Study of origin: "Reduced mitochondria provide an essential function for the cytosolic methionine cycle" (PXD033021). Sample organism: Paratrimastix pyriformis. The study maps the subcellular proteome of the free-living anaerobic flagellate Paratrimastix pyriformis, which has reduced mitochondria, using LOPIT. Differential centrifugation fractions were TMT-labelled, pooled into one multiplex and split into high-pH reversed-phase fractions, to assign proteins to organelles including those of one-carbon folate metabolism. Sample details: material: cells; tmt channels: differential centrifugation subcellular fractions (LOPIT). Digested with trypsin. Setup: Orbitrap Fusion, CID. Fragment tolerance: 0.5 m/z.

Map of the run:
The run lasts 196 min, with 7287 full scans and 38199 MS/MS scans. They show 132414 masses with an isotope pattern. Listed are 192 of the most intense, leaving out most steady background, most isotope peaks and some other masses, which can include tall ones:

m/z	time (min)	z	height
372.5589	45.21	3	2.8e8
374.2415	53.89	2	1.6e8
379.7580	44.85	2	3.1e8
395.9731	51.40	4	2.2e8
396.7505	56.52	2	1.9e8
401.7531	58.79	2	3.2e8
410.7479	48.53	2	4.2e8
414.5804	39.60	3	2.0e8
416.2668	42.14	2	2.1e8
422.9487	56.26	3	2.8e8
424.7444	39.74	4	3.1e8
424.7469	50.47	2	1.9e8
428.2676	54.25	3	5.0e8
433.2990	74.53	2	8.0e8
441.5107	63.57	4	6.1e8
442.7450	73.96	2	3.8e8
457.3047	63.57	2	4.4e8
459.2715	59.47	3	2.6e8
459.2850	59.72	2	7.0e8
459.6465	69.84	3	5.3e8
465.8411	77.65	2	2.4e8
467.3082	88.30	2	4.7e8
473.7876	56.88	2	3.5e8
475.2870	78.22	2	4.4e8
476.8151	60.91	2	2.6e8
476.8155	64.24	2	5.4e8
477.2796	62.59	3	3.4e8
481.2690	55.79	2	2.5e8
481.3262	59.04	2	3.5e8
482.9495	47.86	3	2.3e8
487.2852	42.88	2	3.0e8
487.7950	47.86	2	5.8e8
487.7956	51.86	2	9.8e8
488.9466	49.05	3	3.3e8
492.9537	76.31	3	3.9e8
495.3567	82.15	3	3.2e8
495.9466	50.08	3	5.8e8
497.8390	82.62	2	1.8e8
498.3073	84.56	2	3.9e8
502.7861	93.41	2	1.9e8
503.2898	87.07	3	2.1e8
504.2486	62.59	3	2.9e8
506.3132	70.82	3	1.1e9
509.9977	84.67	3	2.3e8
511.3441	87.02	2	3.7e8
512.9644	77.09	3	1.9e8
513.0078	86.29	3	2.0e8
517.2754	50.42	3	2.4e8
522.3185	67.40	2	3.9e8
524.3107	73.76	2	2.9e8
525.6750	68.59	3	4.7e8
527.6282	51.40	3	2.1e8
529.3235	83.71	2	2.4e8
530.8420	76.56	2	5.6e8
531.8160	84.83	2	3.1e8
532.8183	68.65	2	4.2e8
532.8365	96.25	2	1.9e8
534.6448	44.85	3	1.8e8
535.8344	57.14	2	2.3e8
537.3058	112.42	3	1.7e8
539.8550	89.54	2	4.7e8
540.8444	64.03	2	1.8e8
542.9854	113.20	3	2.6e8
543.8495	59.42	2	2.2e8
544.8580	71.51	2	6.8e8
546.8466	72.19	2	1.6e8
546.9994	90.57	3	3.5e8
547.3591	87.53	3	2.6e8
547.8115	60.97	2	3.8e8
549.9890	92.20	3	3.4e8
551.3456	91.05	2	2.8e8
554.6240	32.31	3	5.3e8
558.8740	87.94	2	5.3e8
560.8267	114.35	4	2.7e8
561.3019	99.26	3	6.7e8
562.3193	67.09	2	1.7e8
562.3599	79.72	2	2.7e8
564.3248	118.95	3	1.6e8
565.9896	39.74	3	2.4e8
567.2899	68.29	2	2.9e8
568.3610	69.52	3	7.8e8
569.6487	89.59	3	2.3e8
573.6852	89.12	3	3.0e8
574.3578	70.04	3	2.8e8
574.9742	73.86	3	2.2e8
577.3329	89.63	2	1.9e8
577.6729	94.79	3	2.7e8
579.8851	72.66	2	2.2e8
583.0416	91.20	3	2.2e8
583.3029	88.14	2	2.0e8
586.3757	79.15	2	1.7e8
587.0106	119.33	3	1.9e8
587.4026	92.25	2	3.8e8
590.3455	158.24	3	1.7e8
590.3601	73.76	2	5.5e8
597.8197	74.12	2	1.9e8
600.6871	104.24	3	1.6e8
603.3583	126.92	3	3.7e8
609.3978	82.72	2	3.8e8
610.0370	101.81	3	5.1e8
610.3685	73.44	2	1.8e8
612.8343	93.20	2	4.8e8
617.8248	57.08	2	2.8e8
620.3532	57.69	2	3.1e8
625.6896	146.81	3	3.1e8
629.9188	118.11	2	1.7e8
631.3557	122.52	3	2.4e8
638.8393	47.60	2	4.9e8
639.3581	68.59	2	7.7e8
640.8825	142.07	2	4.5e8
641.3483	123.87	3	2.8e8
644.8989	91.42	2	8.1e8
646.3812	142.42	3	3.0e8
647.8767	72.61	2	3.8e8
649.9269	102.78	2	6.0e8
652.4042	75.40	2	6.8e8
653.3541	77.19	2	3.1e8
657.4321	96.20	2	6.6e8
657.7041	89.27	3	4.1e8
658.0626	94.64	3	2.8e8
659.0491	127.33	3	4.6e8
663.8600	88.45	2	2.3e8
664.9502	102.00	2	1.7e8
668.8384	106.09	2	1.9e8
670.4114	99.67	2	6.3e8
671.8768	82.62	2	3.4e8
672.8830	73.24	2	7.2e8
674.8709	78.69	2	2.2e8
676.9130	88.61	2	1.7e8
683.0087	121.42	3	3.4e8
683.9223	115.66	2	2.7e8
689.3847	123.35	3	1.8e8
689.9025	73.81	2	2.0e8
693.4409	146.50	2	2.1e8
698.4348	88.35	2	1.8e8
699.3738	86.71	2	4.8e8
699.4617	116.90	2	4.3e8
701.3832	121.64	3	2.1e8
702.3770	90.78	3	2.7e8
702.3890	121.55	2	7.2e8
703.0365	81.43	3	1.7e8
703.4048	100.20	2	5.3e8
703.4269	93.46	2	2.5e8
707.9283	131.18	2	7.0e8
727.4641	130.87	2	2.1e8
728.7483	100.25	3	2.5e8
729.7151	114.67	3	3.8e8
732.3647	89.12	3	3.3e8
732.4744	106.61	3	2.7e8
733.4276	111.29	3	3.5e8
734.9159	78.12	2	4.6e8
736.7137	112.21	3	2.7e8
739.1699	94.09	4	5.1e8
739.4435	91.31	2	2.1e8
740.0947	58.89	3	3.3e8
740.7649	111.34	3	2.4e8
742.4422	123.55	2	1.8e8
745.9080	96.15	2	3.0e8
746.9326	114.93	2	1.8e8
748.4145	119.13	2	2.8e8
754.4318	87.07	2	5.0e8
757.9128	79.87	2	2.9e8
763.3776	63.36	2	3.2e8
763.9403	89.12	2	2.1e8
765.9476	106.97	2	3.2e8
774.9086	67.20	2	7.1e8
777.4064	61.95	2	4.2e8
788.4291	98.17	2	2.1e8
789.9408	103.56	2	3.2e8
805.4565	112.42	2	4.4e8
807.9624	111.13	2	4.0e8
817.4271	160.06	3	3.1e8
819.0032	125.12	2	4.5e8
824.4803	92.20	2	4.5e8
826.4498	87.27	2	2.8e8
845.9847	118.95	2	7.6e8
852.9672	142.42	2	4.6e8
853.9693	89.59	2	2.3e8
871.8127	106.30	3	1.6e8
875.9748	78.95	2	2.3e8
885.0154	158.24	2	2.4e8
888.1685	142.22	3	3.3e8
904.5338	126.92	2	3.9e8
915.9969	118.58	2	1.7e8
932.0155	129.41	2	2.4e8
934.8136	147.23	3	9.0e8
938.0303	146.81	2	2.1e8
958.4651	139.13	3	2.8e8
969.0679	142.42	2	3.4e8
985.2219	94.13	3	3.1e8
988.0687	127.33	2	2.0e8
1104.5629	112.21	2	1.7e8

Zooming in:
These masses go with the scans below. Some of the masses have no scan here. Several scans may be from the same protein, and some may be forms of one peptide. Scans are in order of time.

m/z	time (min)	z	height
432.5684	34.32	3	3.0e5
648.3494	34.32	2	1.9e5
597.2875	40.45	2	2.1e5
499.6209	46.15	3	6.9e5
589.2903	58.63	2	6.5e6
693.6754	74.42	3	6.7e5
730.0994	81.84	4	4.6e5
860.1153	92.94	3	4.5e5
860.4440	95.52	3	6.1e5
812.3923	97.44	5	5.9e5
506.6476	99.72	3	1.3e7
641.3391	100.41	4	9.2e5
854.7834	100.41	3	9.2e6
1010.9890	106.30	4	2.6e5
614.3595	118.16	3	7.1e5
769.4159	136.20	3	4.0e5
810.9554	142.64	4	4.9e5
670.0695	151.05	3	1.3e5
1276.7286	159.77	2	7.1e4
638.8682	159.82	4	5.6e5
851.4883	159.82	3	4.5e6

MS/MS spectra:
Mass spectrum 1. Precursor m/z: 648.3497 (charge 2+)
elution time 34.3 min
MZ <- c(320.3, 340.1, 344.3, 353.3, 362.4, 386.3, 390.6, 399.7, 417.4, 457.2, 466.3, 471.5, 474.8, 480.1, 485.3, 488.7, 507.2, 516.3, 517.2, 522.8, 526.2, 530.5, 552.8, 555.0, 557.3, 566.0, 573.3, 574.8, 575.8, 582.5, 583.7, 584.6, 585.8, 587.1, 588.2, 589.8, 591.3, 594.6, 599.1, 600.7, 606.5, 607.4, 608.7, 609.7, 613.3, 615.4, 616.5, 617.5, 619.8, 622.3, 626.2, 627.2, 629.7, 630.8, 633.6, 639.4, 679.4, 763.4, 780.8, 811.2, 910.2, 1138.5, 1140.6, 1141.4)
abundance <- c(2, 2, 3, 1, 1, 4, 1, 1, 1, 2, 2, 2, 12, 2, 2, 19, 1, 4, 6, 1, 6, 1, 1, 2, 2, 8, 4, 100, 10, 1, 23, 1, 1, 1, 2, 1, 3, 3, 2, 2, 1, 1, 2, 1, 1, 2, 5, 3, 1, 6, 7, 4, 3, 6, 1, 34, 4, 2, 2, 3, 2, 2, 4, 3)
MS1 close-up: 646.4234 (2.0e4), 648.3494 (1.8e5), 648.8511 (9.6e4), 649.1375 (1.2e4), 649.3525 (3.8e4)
Fragment matches: 574.8 [b9^2] | 639.4 [p-18^2] | 488.7 [b7^2] | 622.3 [b3] | 573.3 [y6] | 386.3 [b1] | 516.3 [y5] | 594.6 [a3]
Peptide call: (tmt)-RVHTGPVGDE
Confidence: 99%
Competing matches: -
Protein: Nascent polypeptide-associated complex subunit beta (PAPYR_10044, A0ABQ8U6W8)

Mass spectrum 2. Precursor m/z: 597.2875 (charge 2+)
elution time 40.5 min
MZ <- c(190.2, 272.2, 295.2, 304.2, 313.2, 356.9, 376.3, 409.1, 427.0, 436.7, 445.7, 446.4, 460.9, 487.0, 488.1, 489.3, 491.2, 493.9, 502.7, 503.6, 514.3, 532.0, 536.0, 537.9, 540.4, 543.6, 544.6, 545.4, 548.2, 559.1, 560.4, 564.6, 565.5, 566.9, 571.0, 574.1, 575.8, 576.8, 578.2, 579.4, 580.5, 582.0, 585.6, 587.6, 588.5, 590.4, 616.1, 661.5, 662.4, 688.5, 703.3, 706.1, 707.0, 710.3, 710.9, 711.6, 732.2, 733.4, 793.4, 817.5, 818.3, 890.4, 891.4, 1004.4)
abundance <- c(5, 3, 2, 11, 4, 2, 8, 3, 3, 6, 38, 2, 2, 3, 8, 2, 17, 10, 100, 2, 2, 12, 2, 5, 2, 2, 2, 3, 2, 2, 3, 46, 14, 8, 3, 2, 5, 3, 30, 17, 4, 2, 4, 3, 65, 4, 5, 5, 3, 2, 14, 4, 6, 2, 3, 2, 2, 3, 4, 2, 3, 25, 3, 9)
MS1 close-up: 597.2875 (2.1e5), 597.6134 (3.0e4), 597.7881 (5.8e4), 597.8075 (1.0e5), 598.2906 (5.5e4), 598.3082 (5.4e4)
Fragment matches: 502.7 [y7^2] | 588.5 [p-18^2] | 445.7 [y6^2] | 578.2 [y3] | 890.4 [y6] | 491.2 [y2] | 703.3 [b6] | 304.2 [b2] | 493.9 [y7-18^2] | 1004.4 [y7] | 376.3 [y1] | 488.1 [b4] | 616.1 [b5] | 190.2 [b1] | 793.4 [y5] | 891.4 [y6+i] | 818.3 [b7] | 560.4 [y3-18]
Peptide call: (ac)-M(ox)NPSQSDK(tmt)
Confidence: 99%
Competing matches: -
Protein: Nascent polypeptide-associated complex subunit beta (PAPYR_10044, A0ABQ8U6W8)

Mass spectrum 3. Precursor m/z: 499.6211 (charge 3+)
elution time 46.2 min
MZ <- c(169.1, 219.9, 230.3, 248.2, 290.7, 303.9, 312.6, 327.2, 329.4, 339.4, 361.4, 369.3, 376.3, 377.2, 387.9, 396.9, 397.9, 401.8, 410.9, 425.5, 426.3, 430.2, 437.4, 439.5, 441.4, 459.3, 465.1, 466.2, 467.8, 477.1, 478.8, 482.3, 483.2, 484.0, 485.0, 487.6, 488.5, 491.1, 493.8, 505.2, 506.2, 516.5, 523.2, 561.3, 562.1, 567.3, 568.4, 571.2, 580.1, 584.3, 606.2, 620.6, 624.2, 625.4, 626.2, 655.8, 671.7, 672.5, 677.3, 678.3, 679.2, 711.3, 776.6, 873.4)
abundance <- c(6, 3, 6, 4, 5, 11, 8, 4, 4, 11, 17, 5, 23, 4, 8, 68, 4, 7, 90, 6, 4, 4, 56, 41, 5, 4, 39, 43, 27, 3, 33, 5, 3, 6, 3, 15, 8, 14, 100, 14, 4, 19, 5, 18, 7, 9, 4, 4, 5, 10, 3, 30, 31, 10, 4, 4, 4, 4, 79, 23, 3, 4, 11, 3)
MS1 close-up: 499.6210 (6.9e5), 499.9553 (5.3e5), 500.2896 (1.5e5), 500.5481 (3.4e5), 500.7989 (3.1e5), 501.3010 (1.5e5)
Fragment matches: 493.8 [p-18^3] | 410.9 [b6^2] | 677.3 [y4] | 437.4 [y6^2] | 466.2 [b2 or y7^2] | 439.5 [b7^2] | 624.2 [b4] | 678.3 [y4+i] | 376.3 [y1] | 516.5 [y8^2] | 561.3 [b9^2] | 361.4 [b5^2] | 505.2 [y2] | 339.4 [y4^2] | 776.6 [y5] | 625.4 [b4+i] | 567.3 [b3] | 329.4 [b1] | 506.2 [y2+i] | 377.2 [y1+i] | 568.4 [b3+i] | 873.4 [y6]
Peptide call: (tmt)-VHTGPVGDEK(tmt)
Confidence: 99%
Competing matches: -
Protein: Nascent polypeptide-associated complex subunit beta (PAPYR_10044, A0ABQ8U6W8)

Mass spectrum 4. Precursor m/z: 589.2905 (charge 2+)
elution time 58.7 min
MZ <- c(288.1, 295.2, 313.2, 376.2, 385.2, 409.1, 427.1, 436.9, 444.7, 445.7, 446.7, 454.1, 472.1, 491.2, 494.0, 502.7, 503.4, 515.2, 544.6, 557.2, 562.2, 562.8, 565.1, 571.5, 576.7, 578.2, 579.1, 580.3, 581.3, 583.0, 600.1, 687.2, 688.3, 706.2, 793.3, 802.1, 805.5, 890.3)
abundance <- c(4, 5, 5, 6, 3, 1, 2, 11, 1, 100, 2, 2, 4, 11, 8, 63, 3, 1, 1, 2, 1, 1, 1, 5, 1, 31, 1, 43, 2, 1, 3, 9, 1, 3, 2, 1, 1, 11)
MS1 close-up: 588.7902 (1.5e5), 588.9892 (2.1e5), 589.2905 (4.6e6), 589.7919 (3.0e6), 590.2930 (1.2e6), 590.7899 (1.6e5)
Relative to scan 2, this peptide measures about 15.99 Da lighter. Recurring here: that scan's y1, y2, y3, y5, y6, y6^2 and y7^2. Moved by the same mass: scan 2's b2 to 288.1, b4 to 472.1, b5 to 600.1, b6 to 687.2.
Fragment matches: 445.7 [y6^2] | 502.7 [y7^2] | 580.3 [p-18^2] | 578.2 [y3] | 890.3 [y6] | 436.9 [y6-18^2] | 491.2 [y2] | 687.2 [b6] | 376.2 [y1] | 472.1 [b4] | 288.1 [b2] | 706.2 [y4] | 385.2 [b3] | 600.1 [b5] | 454.1 [b4-18] | 793.3 [y5] | 579.1 [y3+i]
Peptide call: (ac)-MNPSQSDK(tmt)
Confidence: 99%
Competing matches: -
Protein: Nascent polypeptide-associated complex subunit beta (PAPYR_10044, A0ABQ8U6W8)

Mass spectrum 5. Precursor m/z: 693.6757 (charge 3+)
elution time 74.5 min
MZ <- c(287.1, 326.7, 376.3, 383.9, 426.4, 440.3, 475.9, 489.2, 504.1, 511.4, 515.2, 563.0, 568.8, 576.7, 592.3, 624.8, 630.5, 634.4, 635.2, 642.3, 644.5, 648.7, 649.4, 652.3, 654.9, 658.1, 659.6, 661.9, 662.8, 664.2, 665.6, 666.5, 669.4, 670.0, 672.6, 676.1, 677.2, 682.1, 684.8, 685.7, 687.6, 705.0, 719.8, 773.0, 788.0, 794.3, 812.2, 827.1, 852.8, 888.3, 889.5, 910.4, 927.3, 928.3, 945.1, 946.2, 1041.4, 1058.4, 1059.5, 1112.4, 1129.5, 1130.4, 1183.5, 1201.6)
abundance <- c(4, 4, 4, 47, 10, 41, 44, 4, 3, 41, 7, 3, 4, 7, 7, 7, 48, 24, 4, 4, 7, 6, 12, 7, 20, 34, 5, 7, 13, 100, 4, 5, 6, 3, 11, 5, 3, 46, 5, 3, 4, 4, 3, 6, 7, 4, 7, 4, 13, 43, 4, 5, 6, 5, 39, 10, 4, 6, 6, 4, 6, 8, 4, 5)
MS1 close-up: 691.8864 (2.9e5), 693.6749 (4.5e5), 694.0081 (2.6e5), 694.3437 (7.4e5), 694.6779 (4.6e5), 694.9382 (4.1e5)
Fragment matches: 664.2 [b17^3] | 630.5 [b16^3] | 383.9 [b5^2] | 475.9 [b7^2] | 888.3 [b15^2] | 440.3 [b6^2] | 511.4 [b8^2] | 945.1 [b16^2] | 634.4 [b10^2 or b4-18] | 852.8 [b14^2] | 662.8 [b11^2] | 515.2 [b3] | 652.3 [b4] | 788.0 [b13^2] | 927.3 [y9] | 1129.5 [y11] | 1058.4 [y10] | 642.3 [y6] | 287.1 [y3-18] | 376.3 [y4]
Peptide call: (tmt)-VGEHNLAAMDGLHEANTA
Confidence: 99%
Competing matches: -
Protein: Hydroxylamine reductase (PAPYR_324, A0ABQ8UZS3)

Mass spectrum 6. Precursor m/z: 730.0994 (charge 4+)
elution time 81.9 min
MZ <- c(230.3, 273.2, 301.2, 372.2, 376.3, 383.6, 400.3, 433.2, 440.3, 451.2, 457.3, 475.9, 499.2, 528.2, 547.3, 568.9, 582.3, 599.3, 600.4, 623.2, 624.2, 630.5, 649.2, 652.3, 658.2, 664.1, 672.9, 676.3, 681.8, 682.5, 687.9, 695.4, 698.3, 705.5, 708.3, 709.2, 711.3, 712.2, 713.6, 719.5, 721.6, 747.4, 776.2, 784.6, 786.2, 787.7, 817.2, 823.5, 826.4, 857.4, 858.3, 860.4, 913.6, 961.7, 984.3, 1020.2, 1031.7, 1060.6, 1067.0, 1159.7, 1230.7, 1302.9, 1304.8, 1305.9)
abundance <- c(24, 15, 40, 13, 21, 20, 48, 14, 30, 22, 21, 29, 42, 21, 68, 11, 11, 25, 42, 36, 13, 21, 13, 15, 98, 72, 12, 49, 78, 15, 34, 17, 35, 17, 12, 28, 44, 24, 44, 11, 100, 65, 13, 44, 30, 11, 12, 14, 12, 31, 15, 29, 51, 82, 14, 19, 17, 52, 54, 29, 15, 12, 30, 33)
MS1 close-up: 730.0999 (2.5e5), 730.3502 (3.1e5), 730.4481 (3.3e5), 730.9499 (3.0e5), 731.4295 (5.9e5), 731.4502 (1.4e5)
Relative to scan 5, the neutral mass is about 838.36 Da heavier. Shared peaks include that scan's b4, b5^2, b6^2, b7^2, b16^3 and b17^3.
Fragment matches: 664.1 [b17^3] | 1067.0 [b19^2] | 301.2 [a1] | 623.2 [y6] | 687.9 [b18^3] | 857.4 [y8] | 440.3 [b6^2] | 786.2 [y7] | 475.9 [b7^2] | 451.2 [y4] | 630.5 [b16^3] | 383.6 [b5^2] | 1020.2 [y20^2] | 652.3 [b4] | 858.3 [y8+i] | 433.2 [y4-18] | 984.3 [y19^2] | 624.2 [y6+i] | 719.5 [b12^2]
Peptide call: (tmt)-VGEHNLAAMDGLHEANTAAYGDPTPH
Confidence: 99%
Competing matches: -
Protein: Hydroxylamine reductase (PAPYR_324, A0ABQ8UZS3)

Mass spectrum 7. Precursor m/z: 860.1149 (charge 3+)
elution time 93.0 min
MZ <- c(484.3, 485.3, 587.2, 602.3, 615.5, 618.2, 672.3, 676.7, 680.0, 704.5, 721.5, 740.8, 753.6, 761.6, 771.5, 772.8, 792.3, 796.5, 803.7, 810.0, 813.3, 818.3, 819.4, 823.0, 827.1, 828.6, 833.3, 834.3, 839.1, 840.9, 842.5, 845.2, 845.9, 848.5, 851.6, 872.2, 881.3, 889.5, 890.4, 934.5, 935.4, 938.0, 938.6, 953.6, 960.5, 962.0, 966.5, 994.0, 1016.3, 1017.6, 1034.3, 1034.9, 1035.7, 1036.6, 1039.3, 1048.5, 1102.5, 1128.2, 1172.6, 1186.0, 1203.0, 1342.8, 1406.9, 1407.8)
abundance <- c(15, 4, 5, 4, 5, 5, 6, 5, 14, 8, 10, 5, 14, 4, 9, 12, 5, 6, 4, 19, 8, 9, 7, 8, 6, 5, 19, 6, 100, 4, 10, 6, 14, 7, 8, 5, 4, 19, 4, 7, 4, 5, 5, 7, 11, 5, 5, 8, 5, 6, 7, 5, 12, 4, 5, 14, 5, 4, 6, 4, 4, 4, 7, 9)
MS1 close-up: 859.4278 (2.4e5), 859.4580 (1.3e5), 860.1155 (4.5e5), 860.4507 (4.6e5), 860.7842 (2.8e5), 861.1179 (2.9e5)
Fragment matches: 889.5 [y8] | 810.0 [b13^2] | 484.3 [y4] | 1048.5 [b18^2] | 753.6 [b12^2] | 680.0 [b11^2] | 845.9 [b14^2] | 1035.7 [b8] | 772.8 [y14^2] | 960.5 [y9] | 771.5 [b6] | 818.3 [y7] | 704.5 [y6] | 823.0 [y15^2] | 934.5 [b7] | 1017.6 [b8-18] | 1172.6 [b9] | 966.5 [b17^2] | 938.0 [b16^2] | 1036.6 [b8+i] | 935.4 [b7+i] | 485.3 [y4+i] | 890.4 [y8+i]
Peptide call: (tmt)-GTGVQVYTHGEM(ox)LAANGYPVLR
Confidence: 99%
Competing matches: -
Protein: Hydroxylamine reductase (PAPYR_324, A0ABQ8UZS3)

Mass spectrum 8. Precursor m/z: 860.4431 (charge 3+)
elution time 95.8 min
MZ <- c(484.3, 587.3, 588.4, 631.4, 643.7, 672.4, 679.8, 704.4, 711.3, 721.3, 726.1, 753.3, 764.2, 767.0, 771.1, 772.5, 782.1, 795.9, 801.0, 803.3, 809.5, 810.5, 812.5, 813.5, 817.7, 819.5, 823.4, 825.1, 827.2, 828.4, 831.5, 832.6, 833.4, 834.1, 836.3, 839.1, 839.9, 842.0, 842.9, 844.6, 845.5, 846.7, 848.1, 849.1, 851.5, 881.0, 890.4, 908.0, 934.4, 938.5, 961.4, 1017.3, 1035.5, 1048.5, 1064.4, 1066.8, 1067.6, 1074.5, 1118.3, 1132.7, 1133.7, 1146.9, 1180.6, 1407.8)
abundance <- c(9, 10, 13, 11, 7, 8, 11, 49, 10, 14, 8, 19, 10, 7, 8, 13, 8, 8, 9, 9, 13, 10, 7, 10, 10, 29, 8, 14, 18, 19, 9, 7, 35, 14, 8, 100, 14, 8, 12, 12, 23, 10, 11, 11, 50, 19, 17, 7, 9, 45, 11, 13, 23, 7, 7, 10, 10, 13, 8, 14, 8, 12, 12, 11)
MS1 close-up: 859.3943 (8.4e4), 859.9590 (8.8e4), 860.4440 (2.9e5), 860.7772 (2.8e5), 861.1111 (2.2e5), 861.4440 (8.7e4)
Compared with scan 7, this peptide measures about 0.98 Da heavier. Recurring here: that scan's b7, b8, b11^2, b14^2, b18^2, y4 and y15^2.
Fragment matches: 704.4 [y6 or y13^2] | 938.5 [b16^2] | 819.5 [y7] | 1035.5 [b8] | 845.5 [b14^2] | 881.0 [b15^2] | 753.3 [b12^2 or b6-18] | 890.4 [y8] | 1074.5 [y10] | 1146.9 [y21^2 or b20^2] | 961.4 [y9] | 1407.8 [y13] | 679.8 [b11^2] | 934.4 [b7] | 484.3 [y4] | 801.0 [b13-18^2] | 823.4 [y15^2] | 672.4 [b5] | 1048.5 [b18^2]
Peptide call: (tmt)-GTGVQVYTHGEM(ox)LAAN(deam)GYPVLR
Confidence: 99%
Competing matches: -
Protein: Hydroxylamine reductase (PAPYR_324, A0ABQ8UZS3)

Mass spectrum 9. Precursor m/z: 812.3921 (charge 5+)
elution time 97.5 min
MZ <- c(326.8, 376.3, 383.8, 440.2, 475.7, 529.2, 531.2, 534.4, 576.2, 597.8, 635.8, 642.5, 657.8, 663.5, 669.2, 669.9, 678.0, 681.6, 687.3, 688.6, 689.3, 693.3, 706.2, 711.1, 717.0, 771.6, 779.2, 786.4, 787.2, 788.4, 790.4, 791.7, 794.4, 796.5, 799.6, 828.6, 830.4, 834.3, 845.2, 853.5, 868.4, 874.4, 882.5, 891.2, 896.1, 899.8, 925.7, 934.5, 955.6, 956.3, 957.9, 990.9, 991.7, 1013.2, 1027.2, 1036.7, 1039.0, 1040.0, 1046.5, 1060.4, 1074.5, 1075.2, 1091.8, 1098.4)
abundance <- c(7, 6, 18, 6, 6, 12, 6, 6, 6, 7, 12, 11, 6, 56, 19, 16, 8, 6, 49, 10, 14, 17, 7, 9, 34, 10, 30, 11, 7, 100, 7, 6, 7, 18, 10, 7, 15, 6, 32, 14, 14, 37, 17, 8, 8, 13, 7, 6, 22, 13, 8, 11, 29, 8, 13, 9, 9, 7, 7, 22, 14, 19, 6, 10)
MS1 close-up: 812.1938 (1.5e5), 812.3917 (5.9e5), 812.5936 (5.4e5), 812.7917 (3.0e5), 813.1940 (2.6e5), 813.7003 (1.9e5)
Fragment matches: 788.4 [y13^2] | 717.0 [b19^3] | 955.6 [y16^2] | 1060.4 [y29^3] | 383.8 [b5^2] | 693.3 [b18^3] | 1074.5 [b19^2] | 529.2 [y4] | 642.5 [b10^2] | 990.9 [y17^2] | 786.4 [y6] | 1036.7 [y28^3] | 1039.0 [b18^2] | 896.1 [b15^2] | 326.8 [b4^2] | 787.2 [y6+i]
Peptide call: (tmt)-VGEHNLAAM(ox)DGLHEANTAAYGDPTPHEVQWAPWAR as its M+1 isotope
Confidence: 98%
Competing matches: -
Protein: Hydroxylamine reductase (PAPYR_324, A0ABQ8UZS3)

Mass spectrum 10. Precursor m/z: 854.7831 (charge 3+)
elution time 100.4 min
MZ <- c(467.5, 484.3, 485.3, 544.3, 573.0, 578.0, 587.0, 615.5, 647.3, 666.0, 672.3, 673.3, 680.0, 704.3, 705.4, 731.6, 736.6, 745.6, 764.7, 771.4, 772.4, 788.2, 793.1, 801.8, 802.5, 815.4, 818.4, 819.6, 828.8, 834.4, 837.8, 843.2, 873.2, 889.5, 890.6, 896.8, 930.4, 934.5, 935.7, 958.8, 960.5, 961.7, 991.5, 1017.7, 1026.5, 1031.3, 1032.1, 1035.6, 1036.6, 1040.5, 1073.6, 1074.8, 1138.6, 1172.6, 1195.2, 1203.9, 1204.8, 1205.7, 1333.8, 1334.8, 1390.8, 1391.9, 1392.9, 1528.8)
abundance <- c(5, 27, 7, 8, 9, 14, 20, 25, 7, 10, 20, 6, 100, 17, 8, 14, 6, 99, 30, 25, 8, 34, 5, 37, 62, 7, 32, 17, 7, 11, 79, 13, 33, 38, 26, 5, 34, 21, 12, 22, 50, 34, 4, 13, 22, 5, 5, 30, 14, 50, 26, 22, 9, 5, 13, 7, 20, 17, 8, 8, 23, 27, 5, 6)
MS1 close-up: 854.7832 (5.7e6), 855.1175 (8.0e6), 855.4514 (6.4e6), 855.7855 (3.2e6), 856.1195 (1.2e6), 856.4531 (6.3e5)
Against scan 7, the neutral mass is about 16.00 Da lighter. Shared peaks include that scan's b8, b9, b11^2, y4, y6, y7, y8 and y9. Moved by the same mass, divided by the ion's charge: scan 7's b12^2 to 745.6, b13^2 to 801.8, b14^2 to 837.8, b16^2 to 930.4, b17^2 to 958.8.
Fragment matches: 680.0 [b11^2] | 745.6 [b12^2] | 837.8 [b14^2] | 960.5 [y9] | 1040.5 [b18^2] | 889.5 [y8] | 801.8 [b13^2] | 930.4 [b16^2] | 961.7 [y9+i] | 873.2 [b15^2] | 818.4 [y7] | 764.7 [y14^2] | 1035.6 [b8] | 484.3 [y4] | 890.6 [y8+i] | 1073.6 [y10] | 615.5 [b10^2] | 771.4 [b6] | 1390.8 [y13] | 958.8 [b17^2] | 1074.8 [y10+i] | 934.5 [b7] | 587.0 [b9^2] | 1204.8 [y11] | 672.3 [b5] | 704.3 [y6] | 1205.7 [y11+i] | 1036.6 [b8+i] | 1017.7 [b8-18] | 935.7 [b7+i] | 1333.8 [y12] | 772.4 [b6+i] | 1334.8 [y12+i] | 705.4 [y6+i] | 544.3 [b4] | 647.3 [y5] | 485.3 [y4+i] | 673.3 [b5+i] | 736.6 [b12-18^2] | 793.1 [b13-18^2] | 1172.6 [b9] | 896.8 [y16^2] | 1031.3 [b18-18^2]
Peptide call: (tmt)-GTGVQVYTHGEMLAANGYPVLR
Confidence: 99%
Competing matches: -
Protein: Hydroxylamine reductase (PAPYR_324, A0ABQ8UZS3)

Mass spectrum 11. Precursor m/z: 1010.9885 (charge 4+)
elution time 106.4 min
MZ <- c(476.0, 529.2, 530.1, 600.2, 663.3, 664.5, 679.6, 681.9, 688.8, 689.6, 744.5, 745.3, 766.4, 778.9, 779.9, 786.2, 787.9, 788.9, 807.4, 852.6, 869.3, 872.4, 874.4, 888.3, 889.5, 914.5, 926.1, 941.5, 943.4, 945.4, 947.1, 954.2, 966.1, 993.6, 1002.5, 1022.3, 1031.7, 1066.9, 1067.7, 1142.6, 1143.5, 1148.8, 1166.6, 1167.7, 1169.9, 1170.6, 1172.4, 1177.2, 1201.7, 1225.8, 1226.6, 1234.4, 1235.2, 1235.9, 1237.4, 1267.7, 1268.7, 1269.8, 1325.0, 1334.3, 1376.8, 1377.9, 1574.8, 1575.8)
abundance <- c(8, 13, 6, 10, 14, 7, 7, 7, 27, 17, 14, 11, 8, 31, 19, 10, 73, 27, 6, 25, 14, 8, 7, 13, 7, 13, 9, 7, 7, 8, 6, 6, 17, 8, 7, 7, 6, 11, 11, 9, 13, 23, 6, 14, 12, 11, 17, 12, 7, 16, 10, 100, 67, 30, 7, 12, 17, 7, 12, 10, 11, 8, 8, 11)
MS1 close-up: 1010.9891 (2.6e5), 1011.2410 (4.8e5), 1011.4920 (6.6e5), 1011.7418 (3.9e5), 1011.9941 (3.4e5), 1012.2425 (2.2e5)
Compared with scan 6, this peptide measures about 1123.56 Da heavier. Recurring here: that scan's b7^2 and b19^2. Shifted by that mass, divided by the ion's charge: that scan's b5^2 to 945.4 (b16^2 here).
Fragment matches: 1234.4 [y22^2 or b22^2] | 787.9 [b13^2 or y13^2] | 778.9 [b21-18^3 or b13-18^2] | 688.8 [y11^2] | 852.6 [b14^2] | 1167.7 [b21-18^2] | 529.2 [y4] | 888.3 [b15^2] | 914.5 [y7] | 1267.7 [b10] | 1169.9 [y21^2] | 1066.9 [b19^2] | 1376.8 [y11] | 786.2 [y6] | 600.2 [y5] | 1142.6 [y9] | 993.6 [a8] | 945.4 [b16^2] | 1377.9 [y11+i] | 766.4 [b5] | 476.0 [b7^2] | 530.1 [y4+i]
Peptide call: (tmt)-VGEHNLAAMDGLHEANTAAYGDPTPHEVQWAPWAR
Confidence: 99%
Competing matches: -
Protein: Hydroxylamine reductase (PAPYR_324, A0ABQ8UZS3)

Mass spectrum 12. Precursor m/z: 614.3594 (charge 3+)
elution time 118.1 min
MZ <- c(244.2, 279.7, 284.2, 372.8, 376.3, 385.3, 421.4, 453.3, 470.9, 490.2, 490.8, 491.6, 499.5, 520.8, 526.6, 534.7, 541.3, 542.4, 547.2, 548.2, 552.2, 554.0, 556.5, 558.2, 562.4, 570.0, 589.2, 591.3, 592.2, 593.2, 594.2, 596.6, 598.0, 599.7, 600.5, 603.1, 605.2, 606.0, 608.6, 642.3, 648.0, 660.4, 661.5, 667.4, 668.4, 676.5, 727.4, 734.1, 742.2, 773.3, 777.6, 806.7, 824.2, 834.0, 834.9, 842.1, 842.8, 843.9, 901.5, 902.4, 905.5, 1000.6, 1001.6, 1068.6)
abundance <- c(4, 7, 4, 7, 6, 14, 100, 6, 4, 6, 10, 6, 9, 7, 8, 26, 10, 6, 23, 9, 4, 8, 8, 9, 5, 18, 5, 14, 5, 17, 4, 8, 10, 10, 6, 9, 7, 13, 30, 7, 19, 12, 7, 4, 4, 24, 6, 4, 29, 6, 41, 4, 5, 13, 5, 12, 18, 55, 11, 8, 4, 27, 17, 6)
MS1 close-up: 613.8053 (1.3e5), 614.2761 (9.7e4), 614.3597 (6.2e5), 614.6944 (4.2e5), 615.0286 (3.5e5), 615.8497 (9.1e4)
Fragment matches: 421.4 [b6^2] | 777.6 [b14^2] | 608.6 [p-18^3] | 742.2 [b13^2] | 1000.6 [y10] | 534.7 [b9^2] | 676.5 [b12^2] | 547.2 [y5] | 648.0 [b11^2] | 1001.6 [y10+i] | 591.3 [b10^2] | 834.0 [b15^2] | 660.4 [y6] | 901.5 [y9] | 490.8 [b8-17^2 or b8-18^2] | 541.3 [b3-17] | 548.2 [y5+i] | 499.5 [b8^2] | 558.2 [y11^2 or b3] | 902.4 [y9+i] | 279.7 [b3^2] | 661.5 [y6+i] | 1068.6 [b9] | 667.4 [b12-18^2] | 470.9 [b7^2]
Peptide call: (tmt)-ATRPADVGALLGMALR
Confidence: 99%
Competing matches: -
Protein: Hydroxylamine reductase (PAPYR_324, A0ABQ8UZS3)

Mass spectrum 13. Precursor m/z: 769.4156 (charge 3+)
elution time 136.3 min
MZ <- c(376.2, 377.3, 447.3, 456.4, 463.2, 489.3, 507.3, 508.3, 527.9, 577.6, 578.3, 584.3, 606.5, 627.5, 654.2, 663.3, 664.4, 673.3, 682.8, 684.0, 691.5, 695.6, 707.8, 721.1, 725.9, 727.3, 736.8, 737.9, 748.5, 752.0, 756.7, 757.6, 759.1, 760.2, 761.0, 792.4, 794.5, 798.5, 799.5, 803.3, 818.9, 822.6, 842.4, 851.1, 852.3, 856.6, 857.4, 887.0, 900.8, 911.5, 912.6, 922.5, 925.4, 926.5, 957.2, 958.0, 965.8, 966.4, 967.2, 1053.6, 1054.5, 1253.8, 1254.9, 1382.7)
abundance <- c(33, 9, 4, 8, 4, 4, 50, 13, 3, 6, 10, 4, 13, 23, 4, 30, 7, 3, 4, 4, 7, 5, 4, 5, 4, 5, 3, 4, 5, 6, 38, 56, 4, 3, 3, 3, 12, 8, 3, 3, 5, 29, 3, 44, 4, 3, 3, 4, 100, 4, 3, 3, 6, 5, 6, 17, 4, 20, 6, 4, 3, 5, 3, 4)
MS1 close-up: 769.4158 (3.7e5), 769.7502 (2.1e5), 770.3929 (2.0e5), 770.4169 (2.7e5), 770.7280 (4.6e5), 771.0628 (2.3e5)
Fragment matches: 900.8 [b15^2] | 507.3 [y2] | 851.1 [b14^2] | 756.7 [b12^2] | 376.2 [y1] | 663.3 [y4] | 822.6 [b13^2] | 627.5 [b10^2] | 966.4 [b16^2] | 508.3 [y2+i] | 606.5 [y3] | 794.5 [y5] | 377.3 [y1+i] | 798.5 [b6] | 456.4 [b7^2] | 691.5 [b11^2] | 664.4 [y4+i] | 925.4 [y6] | 727.3 [b5] | 489.3 [y2-18] | 1053.6 [y7] | 911.5 [b7] | 463.2 [y6^2] | 799.5 [b6+i] | 1054.5 [y7+i]
Peptide call: (tmt)-TPEVAALQDVQMMGVMK(tmt)
Confidence: 99%
Competing matches: -
Protein: Hydroxylamine reductase (PAPYR_324, A0ABQ8UZS3)

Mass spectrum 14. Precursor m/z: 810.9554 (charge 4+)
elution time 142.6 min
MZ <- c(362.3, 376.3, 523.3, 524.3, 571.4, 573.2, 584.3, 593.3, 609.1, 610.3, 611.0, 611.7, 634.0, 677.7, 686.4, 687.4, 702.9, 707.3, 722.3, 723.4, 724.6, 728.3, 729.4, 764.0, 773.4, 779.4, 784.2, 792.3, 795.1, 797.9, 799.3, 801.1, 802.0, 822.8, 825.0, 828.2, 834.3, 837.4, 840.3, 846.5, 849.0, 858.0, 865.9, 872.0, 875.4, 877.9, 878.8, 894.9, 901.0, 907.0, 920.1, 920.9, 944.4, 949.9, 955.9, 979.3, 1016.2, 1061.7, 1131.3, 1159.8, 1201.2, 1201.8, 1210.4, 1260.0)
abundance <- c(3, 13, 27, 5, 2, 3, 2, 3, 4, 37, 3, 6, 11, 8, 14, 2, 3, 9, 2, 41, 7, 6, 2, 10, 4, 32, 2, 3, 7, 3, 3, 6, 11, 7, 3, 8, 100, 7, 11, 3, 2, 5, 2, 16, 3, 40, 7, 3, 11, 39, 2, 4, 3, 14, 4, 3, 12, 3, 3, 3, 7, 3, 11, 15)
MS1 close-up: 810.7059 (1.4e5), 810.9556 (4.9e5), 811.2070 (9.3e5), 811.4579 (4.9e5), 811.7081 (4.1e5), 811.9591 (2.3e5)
Fragment matches: 723.4 [y4] | 610.3 [y3] | 523.3 [y2] | 1260.0 [b20^2] | 686.4 [b5] | 376.3 [y1] | 1016.2 [b15^2] | 1210.4 [b19^2] | 764.0 [b13^2] | 707.3 [b12^2] | 837.4 [b14^2] | 524.3 [y2+i] | 687.4 [b5+i]
Peptide call: (tmt)-GASQIPSIDSVELFK(tmt)DDGTVISFK(tmt)
Confidence: 99%
Competing matches: -
Protein: Nascent polypeptide-associated complex subunit beta (PAPYR_10044, A0ABQ8U6W8)

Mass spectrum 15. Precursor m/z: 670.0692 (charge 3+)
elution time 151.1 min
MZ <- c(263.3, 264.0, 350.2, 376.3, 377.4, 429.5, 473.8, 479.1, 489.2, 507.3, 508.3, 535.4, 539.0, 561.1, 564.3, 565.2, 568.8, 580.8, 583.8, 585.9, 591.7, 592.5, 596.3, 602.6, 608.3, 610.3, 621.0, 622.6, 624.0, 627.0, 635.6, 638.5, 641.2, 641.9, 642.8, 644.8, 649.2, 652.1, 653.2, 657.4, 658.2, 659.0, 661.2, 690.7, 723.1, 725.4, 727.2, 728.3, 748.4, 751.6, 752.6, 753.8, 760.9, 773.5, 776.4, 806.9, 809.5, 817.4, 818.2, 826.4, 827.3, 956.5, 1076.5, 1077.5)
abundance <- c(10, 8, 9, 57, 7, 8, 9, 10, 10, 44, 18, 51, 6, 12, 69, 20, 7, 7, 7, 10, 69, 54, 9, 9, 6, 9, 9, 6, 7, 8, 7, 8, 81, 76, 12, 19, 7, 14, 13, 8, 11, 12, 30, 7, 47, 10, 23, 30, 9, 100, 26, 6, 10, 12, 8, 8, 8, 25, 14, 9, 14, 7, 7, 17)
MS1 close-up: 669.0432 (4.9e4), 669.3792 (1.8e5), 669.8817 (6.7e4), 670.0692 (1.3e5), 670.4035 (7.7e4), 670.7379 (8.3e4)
Fragment matches: 751.6 [b12^2] | 641.2 [b10^2] | 591.7 [b9^2 or y8^2] | 564.3 [y3] | 376.3 [y1] | 535.4 [b8^2] | 723.1 [b11^2] | 507.3 [y2] | 817.4 [b13^2] | 727.2 [y4] | 565.2 [y3+i] | 508.3 [y2+i] | 827.3 [b6] | 479.1 [b7^2] | 489.2 [y2-18] | 826.4 [y5] | 809.5 [b6-18 or y5-17] | 956.5 [b7] | 377.4 [y1+i]
Peptide call: (tmt)-TVVGLQELIVYGMK(tmt)
Confidence: 99%
Competing matches: -
Protein: Hydroxylamine reductase (PAPYR_324, A0ABQ8UZS3)

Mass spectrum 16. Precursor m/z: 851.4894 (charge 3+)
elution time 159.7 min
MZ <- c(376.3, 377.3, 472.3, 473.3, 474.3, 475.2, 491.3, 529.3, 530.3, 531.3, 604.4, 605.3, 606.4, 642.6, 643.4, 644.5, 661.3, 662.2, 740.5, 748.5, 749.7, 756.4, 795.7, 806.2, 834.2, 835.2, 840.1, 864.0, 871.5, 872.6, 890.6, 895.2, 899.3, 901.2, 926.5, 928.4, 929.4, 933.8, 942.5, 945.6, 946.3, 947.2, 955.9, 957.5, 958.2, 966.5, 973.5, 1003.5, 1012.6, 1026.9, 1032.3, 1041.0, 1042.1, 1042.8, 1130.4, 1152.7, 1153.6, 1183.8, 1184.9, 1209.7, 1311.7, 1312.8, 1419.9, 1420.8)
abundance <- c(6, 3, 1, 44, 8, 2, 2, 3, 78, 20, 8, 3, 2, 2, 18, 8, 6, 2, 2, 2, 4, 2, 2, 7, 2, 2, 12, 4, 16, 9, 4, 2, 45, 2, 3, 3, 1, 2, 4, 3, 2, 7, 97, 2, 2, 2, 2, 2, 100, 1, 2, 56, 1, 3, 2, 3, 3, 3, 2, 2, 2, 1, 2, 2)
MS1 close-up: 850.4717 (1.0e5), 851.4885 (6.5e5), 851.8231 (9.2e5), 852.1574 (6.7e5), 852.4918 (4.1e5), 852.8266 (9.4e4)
Fragment matches: 955.9 [b17^2] | 530.3 [y3] | 1041.0 [b19^2] | 899.3 [b16^2] | 473.3 [y2] | 531.3 [y3+i] | 643.4 [y4] | 871.5 [b6] | 872.6 [b6+i] | 604.4 [b3] | 644.5 [y4+i] | 376.3 [y1] | 661.3 [b4] | 942.5 [y7] | 928.4 [b7] | 1153.6 [y9-17] | 605.3 [b3+i] | 1152.7 [y9-18] | 491.3 [b2] | 662.2 [b4+i] | 1311.7 [b11] | 929.4 [b7+i] | 1312.8 [b11+i]
Peptide call: (tmt)-FNIGPIGPSAQADLDAILGPK(tmt)
Confidence: 99%
Competing matches: -
Protein: Hydroxylamine reductase (PAPYR_324, A0ABQ8UZS3)

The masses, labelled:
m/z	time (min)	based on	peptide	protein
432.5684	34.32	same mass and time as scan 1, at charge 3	(tmt)-RVHTGPVGDE	Nascent polypeptide-associated complex subunit beta (A0ABQ8U6W8)
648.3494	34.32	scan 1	(tmt)-RVHTGPVGDE	Nascent polypeptide-associated complex subunit beta (A0ABQ8U6W8)
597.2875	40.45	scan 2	(ac)-M(ox)NPSQSDK(tmt)	Nascent polypeptide-associated complex subunit beta (A0ABQ8U6W8)
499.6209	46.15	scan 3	(tmt)-VHTGPVGDEK(tmt)	Nascent polypeptide-associated complex subunit beta (A0ABQ8U6W8)
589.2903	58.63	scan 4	(ac)-MNPSQSDK(tmt)	Nascent polypeptide-associated complex subunit beta (A0ABQ8U6W8)
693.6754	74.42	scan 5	(tmt)-VGEHNLAAMDGLHEANTA	Hydroxylamine reductase (A0ABQ8UZS3)
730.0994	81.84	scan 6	(tmt)-VGEHNLAAMDGLHEANTAAYGDPTPH	Hydroxylamine reductase (A0ABQ8UZS3)
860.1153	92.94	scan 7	(tmt)-GTGVQVYTHGEM(ox)LAANGYPVLR	Hydroxylamine reductase (A0ABQ8UZS3)
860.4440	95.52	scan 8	(tmt)-GTGVQVYTHGEM(ox)LAAN(deam)GYPVLR	Hydroxylamine reductase (A0ABQ8UZS3)
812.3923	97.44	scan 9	(tmt)-VGEHNLAAM(ox)DGLHEANTAAYGDPTPHEVQWAPWAR as its M+1 isotope	Hydroxylamine reductase (A0ABQ8UZS3)
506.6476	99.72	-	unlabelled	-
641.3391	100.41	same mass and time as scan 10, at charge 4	(tmt)-GTGVQVYTHGEMLAANGYPVLR	Hydroxylamine reductase (A0ABQ8UZS3)
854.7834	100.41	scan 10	(tmt)-GTGVQVYTHGEMLAANGYPVLR	Hydroxylamine reductase (A0ABQ8UZS3)
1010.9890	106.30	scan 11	(tmt)-VGEHNLAAMDGLHEANTAAYGDPTPHEVQWAPWAR	Hydroxylamine reductase (A0ABQ8UZS3)
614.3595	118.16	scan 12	(tmt)-ATRPADVGALLGMALR	Hydroxylamine reductase (A0ABQ8UZS3)
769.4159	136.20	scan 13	(tmt)-TPEVAALQDVQMMGVMK(tmt)	Hydroxylamine reductase (A0ABQ8UZS3)
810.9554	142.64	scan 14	(tmt)-GASQIPSIDSVELFK(tmt)DDGTVISFK(tmt)	Nascent polypeptide-associated complex subunit beta (A0ABQ8U6W8)
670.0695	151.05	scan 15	(tmt)-TVVGLQELIVYGMK(tmt)	Hydroxylamine reductase (A0ABQ8UZS3)
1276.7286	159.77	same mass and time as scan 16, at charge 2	(tmt)-FNIGPIGPSAQADLDAILGPK(tmt)	Hydroxylamine reductase (A0ABQ8UZS3)
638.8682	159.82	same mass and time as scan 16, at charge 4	(tmt)-FNIGPIGPSAQADLDAILGPK(tmt)	Hydroxylamine reductase (A0ABQ8UZS3)
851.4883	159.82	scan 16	(tmt)-FNIGPIGPSAQADLDAILGPK(tmt)	Hydroxylamine reductase (A0ABQ8UZS3)

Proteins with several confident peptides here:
- Scans 1, 2, 3, 4 and 14: 4 peptides of Nascent polypeptide-associated complex subunit beta (PAPYR_10044, A0ABQ8U6W8). These scans cover residues 1-8, 33-43 and 53-76 of its 164 residues.
- Scans 5, 6, 7, 8, 9, 10, 11, 12, 13, 15 and 16: 8 peptides of Hydroxylamine reductase (PAPYR_324, A0ABQ8UZS3). These scans cover residues 33-49, 143-156, 187-237, 262-283 and 552-572 of its 573 residues.